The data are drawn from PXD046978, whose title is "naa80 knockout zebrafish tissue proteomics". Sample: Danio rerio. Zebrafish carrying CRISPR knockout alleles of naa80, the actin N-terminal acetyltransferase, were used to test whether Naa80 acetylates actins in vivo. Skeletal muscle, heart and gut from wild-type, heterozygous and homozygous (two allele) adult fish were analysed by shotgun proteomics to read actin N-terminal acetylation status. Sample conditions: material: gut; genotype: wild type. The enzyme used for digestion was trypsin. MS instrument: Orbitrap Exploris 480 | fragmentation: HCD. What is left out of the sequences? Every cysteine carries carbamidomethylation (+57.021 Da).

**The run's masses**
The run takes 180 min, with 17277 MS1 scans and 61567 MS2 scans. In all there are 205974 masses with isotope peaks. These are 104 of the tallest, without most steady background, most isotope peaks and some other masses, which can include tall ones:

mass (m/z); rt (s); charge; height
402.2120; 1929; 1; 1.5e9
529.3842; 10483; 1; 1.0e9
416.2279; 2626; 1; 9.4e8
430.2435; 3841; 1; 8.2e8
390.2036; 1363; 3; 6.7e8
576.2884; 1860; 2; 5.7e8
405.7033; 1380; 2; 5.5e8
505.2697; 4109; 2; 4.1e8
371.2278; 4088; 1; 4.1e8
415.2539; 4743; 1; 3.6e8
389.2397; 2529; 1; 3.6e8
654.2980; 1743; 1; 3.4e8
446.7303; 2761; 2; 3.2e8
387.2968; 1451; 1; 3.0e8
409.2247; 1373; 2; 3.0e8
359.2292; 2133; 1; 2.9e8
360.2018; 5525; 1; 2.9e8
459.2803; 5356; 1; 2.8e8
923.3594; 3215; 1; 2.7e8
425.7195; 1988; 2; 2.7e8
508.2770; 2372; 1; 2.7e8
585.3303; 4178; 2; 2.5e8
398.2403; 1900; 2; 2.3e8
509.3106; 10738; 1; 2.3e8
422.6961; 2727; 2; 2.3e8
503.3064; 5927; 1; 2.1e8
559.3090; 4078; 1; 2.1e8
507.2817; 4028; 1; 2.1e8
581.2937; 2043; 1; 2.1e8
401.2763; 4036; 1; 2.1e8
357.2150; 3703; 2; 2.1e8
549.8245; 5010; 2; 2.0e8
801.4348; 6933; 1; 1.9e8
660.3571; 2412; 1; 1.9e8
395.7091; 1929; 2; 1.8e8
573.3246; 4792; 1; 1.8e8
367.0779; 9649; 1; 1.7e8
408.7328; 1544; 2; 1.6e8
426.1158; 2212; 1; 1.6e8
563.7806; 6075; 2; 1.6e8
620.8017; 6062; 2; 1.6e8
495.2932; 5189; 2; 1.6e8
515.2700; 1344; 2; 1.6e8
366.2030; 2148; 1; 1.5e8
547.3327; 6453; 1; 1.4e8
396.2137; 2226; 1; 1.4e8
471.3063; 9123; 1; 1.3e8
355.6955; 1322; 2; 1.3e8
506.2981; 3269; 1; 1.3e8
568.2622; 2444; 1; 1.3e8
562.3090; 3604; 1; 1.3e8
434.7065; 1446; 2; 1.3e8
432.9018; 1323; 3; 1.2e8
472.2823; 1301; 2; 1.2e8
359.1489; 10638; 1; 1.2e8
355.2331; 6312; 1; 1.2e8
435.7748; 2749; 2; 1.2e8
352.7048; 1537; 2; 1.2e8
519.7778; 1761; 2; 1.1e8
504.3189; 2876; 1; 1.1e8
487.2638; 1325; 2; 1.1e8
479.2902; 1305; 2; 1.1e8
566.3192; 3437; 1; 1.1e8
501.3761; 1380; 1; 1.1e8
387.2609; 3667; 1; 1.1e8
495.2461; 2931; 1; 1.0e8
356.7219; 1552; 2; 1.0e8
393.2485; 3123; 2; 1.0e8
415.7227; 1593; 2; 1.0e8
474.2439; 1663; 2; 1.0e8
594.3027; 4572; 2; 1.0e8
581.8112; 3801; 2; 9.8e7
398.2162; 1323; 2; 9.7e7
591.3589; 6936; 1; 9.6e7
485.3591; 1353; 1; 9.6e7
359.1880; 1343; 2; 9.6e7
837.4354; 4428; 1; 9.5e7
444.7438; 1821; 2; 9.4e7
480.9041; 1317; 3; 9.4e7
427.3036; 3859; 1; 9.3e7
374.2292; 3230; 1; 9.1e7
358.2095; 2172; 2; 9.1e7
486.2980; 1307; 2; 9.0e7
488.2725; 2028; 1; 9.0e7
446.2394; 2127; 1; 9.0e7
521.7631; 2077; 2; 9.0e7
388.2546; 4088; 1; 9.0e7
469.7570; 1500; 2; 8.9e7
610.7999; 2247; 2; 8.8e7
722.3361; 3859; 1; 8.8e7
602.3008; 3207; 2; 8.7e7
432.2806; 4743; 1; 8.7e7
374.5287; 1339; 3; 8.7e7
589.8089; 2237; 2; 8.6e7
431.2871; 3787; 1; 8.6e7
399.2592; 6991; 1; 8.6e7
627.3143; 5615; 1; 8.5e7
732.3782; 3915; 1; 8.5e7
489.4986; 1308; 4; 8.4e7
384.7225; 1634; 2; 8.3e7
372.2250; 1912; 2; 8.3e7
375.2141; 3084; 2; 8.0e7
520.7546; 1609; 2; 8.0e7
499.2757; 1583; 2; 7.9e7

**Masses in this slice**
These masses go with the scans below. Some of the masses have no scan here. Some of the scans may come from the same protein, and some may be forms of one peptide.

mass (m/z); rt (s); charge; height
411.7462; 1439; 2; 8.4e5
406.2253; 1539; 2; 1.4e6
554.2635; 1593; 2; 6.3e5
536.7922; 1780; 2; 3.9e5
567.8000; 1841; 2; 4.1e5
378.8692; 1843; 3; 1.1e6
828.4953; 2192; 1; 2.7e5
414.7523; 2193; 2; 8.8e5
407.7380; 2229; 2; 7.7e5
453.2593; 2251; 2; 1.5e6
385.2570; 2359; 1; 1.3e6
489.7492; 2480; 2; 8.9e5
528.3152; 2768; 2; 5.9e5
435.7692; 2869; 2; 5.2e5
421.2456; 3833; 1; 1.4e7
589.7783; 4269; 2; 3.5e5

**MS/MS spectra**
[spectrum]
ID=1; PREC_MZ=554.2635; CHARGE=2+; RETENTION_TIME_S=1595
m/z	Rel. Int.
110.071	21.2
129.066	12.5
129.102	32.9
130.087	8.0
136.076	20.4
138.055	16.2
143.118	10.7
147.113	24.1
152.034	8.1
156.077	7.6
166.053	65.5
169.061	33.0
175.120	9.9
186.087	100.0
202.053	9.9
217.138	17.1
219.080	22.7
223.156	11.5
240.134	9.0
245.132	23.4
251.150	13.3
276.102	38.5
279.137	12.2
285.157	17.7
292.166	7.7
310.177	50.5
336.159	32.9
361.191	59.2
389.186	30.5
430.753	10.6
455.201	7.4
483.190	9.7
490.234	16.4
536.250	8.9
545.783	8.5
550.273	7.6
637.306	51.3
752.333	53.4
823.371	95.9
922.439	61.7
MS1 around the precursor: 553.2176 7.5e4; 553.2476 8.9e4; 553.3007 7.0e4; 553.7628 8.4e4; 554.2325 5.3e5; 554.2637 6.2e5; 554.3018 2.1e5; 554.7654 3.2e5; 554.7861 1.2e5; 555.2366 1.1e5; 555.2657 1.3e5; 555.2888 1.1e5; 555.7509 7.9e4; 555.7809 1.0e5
Possible sequences:
#1 GQVADSNFNR | 0.99
From: Neutral ceramidase (asah2, Q5W7F1)
Annotated peaks: 175.120 -> y(1), 550.273 -> y(4), 637.306 -> y(5), 752.333 -> y(6), 823.371 -> y(7), 922.439 -> y(8), 186.087 -> b(2), 285.157 -> b(3), 169.061 -> b(2)-NH3

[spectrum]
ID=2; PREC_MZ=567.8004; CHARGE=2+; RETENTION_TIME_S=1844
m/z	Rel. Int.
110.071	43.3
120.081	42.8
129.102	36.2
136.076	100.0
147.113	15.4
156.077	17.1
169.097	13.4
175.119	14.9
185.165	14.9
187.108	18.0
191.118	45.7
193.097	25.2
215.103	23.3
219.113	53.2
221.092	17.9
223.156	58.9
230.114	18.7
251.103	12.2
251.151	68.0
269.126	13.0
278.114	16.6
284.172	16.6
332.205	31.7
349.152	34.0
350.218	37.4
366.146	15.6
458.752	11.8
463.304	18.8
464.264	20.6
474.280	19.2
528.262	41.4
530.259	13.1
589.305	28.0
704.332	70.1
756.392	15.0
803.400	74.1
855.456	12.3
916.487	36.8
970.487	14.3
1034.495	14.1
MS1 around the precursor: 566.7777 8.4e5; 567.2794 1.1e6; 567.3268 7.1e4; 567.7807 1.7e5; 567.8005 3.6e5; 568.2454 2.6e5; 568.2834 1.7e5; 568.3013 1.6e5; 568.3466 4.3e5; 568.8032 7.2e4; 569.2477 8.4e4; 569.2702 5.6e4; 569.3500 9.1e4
Possible sequences:
#1 AFIVDDGNKR | 0.99
From: Neutral ceramidase (asah2, Q5W7F1)
Annotated peaks: 175.119 -> y(1), 474.280 -> y(4), 589.305 -> y(5), 704.332 -> y(6), 803.400 -> y(7), 916.487 -> y(8), 219.113 -> b(2), 191.118 -> a(2), 120.081 -> imm F

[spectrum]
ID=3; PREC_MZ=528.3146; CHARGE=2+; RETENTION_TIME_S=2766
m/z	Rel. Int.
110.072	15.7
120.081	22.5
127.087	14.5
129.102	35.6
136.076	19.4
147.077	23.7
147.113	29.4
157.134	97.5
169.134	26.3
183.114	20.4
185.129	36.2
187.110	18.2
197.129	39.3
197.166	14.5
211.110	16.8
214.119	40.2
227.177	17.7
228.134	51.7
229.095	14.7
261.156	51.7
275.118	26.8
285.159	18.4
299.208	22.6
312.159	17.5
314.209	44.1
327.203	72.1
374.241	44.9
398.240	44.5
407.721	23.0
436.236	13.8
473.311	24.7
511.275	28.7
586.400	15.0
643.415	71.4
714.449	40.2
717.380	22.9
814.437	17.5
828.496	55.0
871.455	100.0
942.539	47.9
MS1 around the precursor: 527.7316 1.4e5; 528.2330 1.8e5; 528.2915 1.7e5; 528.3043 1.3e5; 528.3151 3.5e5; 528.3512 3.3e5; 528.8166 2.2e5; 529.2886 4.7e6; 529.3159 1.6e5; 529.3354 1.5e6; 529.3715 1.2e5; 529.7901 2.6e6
Possible sequences:
#1 INNAGLVIGGK | 0.99
From: Uncharacterized protein LOC492491 (dhrs13a.1, A0A8M1N3E3)
Annotated peaks: 147.113 -> y(1), 261.156 -> y(3), 374.241 -> y(4), 473.311 -> y(5), 643.415 -> y(7), 714.449 -> y(8), 828.496 -> y(9), 942.539 -> y(10), 228.134 -> b(2), 129.102 -> y(1)-H2O, 187.110 -> y(2)-NH3, 211.110 -> b(2)-NH3, 327.203 -> int VIGG

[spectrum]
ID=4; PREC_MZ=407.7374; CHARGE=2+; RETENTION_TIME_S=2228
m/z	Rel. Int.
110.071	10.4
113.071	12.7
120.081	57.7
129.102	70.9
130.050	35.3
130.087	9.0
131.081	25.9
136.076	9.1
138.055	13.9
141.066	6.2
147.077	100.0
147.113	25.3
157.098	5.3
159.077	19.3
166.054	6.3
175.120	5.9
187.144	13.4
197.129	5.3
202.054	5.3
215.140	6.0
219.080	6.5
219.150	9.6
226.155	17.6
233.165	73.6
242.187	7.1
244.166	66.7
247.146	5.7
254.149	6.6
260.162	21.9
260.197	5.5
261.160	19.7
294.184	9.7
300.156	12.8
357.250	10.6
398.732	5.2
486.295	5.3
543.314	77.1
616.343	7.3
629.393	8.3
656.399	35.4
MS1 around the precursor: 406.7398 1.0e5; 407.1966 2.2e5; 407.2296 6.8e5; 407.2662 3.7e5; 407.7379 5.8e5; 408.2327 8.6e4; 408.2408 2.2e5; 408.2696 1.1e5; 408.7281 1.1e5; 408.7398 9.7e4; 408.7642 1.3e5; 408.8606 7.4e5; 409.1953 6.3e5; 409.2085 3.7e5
Possible sequences:
#1 GTIGELPK | 0.99
From: Neutral ceramidase (asah2, Q5W7F1)
Annotated peaks: 147.113 -> y(1), 244.166 -> y(2), 357.250 -> y(3), 486.295 -> y(4), 543.314 -> y(5), 656.399 -> y(6), 159.077 -> b(2), 129.102 -> y(1)-H2O, 130.087 -> y(1)-NH3, 226.155 -> y(2)-H2O, 141.066 -> b(2)-H2O, 254.149 -> b(3)-H2O, 131.081 -> a(2), 398.732 -> parent-H2O²⁺, 300.156 -> int IGE

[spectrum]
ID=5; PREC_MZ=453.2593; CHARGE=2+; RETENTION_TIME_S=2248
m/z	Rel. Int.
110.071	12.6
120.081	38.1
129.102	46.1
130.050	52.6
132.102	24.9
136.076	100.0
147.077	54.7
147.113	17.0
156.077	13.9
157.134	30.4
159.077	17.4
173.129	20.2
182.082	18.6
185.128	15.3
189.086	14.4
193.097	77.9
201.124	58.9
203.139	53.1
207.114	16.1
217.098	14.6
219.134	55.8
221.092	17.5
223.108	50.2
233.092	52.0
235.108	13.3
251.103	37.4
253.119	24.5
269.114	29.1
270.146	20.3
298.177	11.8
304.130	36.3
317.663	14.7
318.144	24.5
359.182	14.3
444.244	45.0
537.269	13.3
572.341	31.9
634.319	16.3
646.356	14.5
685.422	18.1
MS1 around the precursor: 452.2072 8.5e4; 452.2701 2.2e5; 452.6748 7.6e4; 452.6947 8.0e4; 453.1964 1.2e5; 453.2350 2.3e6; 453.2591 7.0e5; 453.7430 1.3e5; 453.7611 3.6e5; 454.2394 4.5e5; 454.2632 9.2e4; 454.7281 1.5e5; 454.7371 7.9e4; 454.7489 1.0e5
Possible sequences:
#1 GYIKPSIQ | 0.98
From: Neutral ceramidase (asah2, Q5W7F1)
Annotated peaks: 147.077 -> y(1), 444.244 -> y(4), 572.341 -> y(5), 685.422 -> y(6), 221.092 -> b(2), 646.356 -> b(6), 130.050 -> y(1)-NH3, 193.097 -> a(2), 298.177 -> int PSI, 136.076 -> imm Y

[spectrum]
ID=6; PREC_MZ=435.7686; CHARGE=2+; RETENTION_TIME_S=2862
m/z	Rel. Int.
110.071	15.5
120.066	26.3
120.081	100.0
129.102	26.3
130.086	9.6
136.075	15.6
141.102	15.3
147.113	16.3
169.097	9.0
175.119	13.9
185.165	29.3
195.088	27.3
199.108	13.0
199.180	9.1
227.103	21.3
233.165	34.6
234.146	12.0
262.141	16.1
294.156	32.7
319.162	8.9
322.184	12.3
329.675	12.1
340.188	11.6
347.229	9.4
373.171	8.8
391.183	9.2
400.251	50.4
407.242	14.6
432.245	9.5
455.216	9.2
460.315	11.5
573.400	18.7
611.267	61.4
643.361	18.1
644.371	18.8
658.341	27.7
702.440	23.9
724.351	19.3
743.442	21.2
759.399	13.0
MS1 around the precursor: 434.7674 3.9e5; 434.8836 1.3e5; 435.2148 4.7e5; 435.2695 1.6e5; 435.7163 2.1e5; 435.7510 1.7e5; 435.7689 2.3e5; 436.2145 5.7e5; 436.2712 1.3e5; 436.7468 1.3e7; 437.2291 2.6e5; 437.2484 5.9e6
Possible sequences:
#1 APEIILSK | 0.99
From: cAMP-dependent protein kinase catalytic subunit alpha (prkacaa, A0A8M9PZU3)
Annotated peaks: 147.113 -> y(1), 234.146 -> y(2), 347.229 -> y(3), 460.315 -> y(4), 573.400 -> y(5), 702.440 -> y(6), 400.251 -> y(7)²⁺, 169.097 -> b(2), 129.102 -> y(1)-H2O, 130.086 -> y(1)-NH3, 141.102 -> a(2), 340.188 -> int PEI

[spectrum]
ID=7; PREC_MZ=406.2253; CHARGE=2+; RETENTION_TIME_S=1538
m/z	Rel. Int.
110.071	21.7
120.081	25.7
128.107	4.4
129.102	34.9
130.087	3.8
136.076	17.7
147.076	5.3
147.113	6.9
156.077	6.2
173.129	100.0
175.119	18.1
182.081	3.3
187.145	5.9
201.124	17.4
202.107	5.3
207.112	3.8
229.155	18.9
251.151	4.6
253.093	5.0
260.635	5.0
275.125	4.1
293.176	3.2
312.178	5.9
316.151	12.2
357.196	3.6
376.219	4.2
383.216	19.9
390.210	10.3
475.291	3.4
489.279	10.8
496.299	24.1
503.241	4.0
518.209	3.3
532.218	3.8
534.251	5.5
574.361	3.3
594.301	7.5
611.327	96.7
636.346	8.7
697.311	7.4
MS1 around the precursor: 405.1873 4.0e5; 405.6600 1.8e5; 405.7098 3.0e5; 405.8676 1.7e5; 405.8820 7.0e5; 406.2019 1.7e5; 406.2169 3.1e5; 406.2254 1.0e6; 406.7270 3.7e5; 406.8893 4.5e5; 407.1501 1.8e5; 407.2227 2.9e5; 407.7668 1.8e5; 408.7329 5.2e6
Possible sequences:
#1 SIDIAHR | 0.95
From: Neutral ceramidase (asah2, Q5W7F1)
Annotated peaks: 175.119 -> y(1), 312.178 -> y(2), 383.216 -> y(3), 496.299 -> y(4), 611.327 -> y(5), 201.124 -> b(2), 316.151 -> b(3), 594.301 -> y(5)-NH3, 173.129 -> a(2), 110.071 -> imm H

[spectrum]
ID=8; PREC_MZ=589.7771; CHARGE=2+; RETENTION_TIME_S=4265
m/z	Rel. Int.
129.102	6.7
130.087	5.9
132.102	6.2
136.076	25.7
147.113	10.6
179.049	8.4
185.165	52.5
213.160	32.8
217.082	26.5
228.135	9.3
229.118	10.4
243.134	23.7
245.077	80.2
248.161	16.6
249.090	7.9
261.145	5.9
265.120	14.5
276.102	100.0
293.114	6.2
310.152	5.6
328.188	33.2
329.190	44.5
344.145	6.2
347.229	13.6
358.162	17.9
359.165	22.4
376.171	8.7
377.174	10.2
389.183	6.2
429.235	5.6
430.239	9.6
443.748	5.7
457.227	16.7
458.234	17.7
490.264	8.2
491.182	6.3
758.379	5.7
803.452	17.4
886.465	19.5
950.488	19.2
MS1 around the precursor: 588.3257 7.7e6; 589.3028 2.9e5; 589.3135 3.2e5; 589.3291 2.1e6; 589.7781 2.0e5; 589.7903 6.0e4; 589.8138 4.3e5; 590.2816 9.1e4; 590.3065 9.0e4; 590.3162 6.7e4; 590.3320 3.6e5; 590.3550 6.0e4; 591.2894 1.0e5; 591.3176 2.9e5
Possible sequences:
#1 YEGASTIFGPH | 0.60
From: Neutral ceramidase (asah2, Q5W7F1), if the peptide is right
Annotated peaks: 310.152 -> y(3), 457.227 -> y(4), 758.379 -> y(7), 293.114 -> b(2), 265.120 -> a(2), 136.076 -> imm Y

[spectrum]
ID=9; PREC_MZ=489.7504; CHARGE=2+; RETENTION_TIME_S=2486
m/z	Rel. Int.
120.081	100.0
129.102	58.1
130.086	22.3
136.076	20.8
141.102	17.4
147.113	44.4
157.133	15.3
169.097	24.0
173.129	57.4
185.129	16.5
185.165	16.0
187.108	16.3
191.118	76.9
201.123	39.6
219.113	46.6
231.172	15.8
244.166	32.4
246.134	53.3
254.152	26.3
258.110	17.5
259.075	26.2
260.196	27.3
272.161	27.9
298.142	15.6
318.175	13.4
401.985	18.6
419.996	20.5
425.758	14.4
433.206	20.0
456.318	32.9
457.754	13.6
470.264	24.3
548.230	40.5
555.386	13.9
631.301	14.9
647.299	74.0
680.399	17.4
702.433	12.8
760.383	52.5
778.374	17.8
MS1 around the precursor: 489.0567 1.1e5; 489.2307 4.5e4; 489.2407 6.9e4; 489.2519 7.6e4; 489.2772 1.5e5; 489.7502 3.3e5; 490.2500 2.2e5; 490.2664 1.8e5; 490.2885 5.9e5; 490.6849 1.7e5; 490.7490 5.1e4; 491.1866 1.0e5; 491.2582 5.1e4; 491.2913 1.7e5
Relative to scan 2, the neutral mass is about 156.10 Da lighter. The peaks in common include scan 2's b(2). Shifted by that mass: that scan's y(4) to 318.175 (y(3) here), y(5) to 433.206 (y(4) here), y(6) to 548.230 (y(5) here), y(7) to 647.299 (y(6) here), y(8) to 760.383 (y(7) here).
Possible sequences:
#1 AFIVDDGNK | 0.95
From: Neutral ceramidase (asah2, Q5W7F1)
Annotated peaks: 147.113 -> y(1), 318.175 -> y(3), 433.206 -> y(4), 548.230 -> y(5), 647.299 -> y(6), 760.383 -> y(7), 219.113 -> b(2), 129.102 -> y(1)-H2O, 130.086 -> y(1)-NH3, 191.118 -> a(2), 120.081 -> imm F

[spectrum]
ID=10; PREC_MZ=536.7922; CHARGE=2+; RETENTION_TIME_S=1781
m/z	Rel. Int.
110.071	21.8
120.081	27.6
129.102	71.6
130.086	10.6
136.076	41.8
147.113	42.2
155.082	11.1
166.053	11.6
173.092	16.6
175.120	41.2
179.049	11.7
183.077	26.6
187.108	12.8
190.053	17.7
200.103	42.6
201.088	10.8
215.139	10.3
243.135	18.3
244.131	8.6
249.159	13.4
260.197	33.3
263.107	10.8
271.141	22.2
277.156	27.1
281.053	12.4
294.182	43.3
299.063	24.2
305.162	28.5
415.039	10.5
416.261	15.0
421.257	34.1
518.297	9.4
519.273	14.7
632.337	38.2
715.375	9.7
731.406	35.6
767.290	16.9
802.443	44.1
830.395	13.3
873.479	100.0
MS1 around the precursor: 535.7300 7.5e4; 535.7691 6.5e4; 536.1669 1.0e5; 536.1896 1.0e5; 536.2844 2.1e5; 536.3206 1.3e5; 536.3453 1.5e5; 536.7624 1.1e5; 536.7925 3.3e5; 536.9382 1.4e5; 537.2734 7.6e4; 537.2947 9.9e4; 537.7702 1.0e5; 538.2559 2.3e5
Possible sequences:
#1 AQAAVTDIQR | 0.99
From: Uncharacterized protein LOC492491 (dhrs13a.1, A0A8M1N3E3)
Annotated peaks: 175.120 -> y(1), 416.261 -> y(3), 632.337 -> y(5), 731.406 -> y(6), 802.443 -> y(7), 873.479 -> y(8), 200.103 -> b(2), 271.141 -> b(3), 183.077 -> b(2)-NH3

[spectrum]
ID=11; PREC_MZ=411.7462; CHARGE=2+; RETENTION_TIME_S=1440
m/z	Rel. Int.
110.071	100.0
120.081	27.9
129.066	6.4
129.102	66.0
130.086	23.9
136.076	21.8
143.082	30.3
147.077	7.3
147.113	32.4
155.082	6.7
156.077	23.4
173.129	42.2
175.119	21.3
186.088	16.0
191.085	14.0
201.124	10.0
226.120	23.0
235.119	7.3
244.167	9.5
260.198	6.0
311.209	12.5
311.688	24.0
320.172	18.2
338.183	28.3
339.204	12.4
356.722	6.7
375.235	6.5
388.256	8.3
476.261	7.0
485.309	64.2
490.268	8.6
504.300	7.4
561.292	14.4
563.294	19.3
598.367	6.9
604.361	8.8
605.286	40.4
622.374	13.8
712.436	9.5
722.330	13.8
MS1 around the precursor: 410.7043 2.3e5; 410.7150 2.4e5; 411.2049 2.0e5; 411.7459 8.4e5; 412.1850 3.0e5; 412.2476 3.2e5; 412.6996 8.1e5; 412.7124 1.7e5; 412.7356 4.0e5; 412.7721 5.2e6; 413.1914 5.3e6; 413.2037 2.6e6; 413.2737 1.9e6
Possible sequences:
#1 SLHPGAIK | 0.99
From: Uncharacterized protein LOC492491 (dhrs13a.1, A0A8M1N3E3)
Annotated peaks: 147.113 -> y(1), 260.198 -> y(2), 388.256 -> y(4), 485.309 -> y(5), 622.374 -> y(6), 311.688 -> y(6)²⁺, 201.124 -> b(2), 338.183 -> b(3), 563.294 -> b(6), 129.102 -> y(1)-H2O, 130.086 -> y(1)-NH3, 320.172 -> b(3)-H2O, 173.129 -> a(2), 129.066 -> int GA, 155.082 -> int PG, 226.120 -> int PGA, 235.119 -> int HP, 339.204 -> int PGAI, 110.071 -> imm H

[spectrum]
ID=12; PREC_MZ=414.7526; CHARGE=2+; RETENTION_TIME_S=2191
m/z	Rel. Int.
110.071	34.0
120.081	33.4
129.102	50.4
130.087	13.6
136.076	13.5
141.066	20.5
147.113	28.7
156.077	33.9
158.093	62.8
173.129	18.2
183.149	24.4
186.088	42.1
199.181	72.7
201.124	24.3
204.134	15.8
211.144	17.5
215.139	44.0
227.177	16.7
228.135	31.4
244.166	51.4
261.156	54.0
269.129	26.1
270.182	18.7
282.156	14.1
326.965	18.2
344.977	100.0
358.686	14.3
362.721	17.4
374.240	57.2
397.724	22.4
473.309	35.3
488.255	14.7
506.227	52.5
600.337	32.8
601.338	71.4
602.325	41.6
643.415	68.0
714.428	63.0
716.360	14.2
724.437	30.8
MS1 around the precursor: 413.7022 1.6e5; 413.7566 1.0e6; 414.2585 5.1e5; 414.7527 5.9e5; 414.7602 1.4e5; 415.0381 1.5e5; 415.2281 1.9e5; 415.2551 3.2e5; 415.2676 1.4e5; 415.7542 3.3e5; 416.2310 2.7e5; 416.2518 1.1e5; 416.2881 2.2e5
Compared with scan 3, this peptide measures about 227.12 Da lighter. Shared peaks include that scan's y(1), y(3), y(4), y(5) and y(7).
Possible sequences:
#1 NAGLVIGGK | 0.99
From: Uncharacterized protein LOC492491 (dhrs13a.1, A0A8M1N3E3)
Annotated peaks: 147.113 -> y(1), 204.134 -> y(2), 261.156 -> y(3), 374.240 -> y(4), 473.309 -> y(5), 643.415 -> y(7), 186.088 -> b(2), 129.102 -> y(1)-H2O, 130.087 -> y(1)-NH3, 158.093 -> a(2), 228.135 -> int IGG, 270.182 -> int GLV

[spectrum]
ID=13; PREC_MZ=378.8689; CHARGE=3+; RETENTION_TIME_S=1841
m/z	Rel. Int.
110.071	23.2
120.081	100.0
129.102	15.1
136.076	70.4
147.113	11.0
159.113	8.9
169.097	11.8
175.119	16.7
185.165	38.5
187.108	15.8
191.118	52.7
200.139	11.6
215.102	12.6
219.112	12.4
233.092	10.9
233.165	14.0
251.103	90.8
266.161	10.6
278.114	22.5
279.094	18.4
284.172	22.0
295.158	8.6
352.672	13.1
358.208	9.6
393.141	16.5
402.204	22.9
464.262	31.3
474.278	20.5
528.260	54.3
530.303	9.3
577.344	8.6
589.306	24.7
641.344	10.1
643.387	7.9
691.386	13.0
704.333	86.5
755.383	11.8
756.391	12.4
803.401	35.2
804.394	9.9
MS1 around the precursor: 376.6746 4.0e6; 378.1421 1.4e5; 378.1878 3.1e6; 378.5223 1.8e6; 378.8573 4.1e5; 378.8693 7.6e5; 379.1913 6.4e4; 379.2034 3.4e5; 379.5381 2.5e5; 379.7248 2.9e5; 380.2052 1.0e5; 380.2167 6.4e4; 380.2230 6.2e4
Same neutral mass as scan 2, in a different charge state and at about the same time. Shared peaks include scan 2's b(2), y(1), y(4), y(5), y(6) and y(7).
Possible sequences:
#1 AFIVDDGNKR | 0.99
From: Neutral ceramidase (asah2, Q5W7F1)
Annotated peaks: 175.119 -> y(1), 474.278 -> y(4), 589.306 -> y(5), 295.158 -> y(5)²⁺, 704.333 -> y(6), 352.672 -> y(6)²⁺, 803.401 -> y(7), 402.204 -> y(7)²⁺, 219.112 -> b(2), 191.118 -> a(2), 120.081 -> imm F

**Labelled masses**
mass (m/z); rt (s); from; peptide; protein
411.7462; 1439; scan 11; SLHPGAIK; dhrs13a.1
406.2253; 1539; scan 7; SIDIAHR; asah2
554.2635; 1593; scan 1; GQVADSNFNR; asah2
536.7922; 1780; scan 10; AQAAVTDIQR; dhrs13a.1
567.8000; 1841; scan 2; AFIVDDGNKR; asah2
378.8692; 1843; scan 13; AFIVDDGNKR; asah2
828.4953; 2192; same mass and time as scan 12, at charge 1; NAGLVIGGK; dhrs13a.1
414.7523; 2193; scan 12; NAGLVIGGK; dhrs13a.1
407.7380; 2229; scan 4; GTIGELPK; asah2
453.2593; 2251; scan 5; GYIKPSIQ; asah2
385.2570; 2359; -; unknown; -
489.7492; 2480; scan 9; AFIVDDGNK; asah2
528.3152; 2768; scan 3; INNAGLVIGGK; dhrs13a.1
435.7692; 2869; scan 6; APEIILSK; prkacaa
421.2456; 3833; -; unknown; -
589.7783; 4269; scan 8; YEGASTIFGPH (uncertain); asah2, if the peptide is right

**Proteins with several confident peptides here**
- Scans 1, 2, 4, 5, 7, 9 and 13: 6 peptides of Neutral ceramidase (asah2, Q5W7F1). These scans cover residues 100-109, 171-178, 187-193, 205-214 and 579-586 of its 743 residues. Scan 8 may belong here too.
- Scans 3, 10, 11 and 12: 4 peptides of Uncharacterized protein LOC492491 (dhrs13a.1, A0A8M1N3E3). These scans cover residues 73-82, 120-130 and 229-236 of its 318 residues.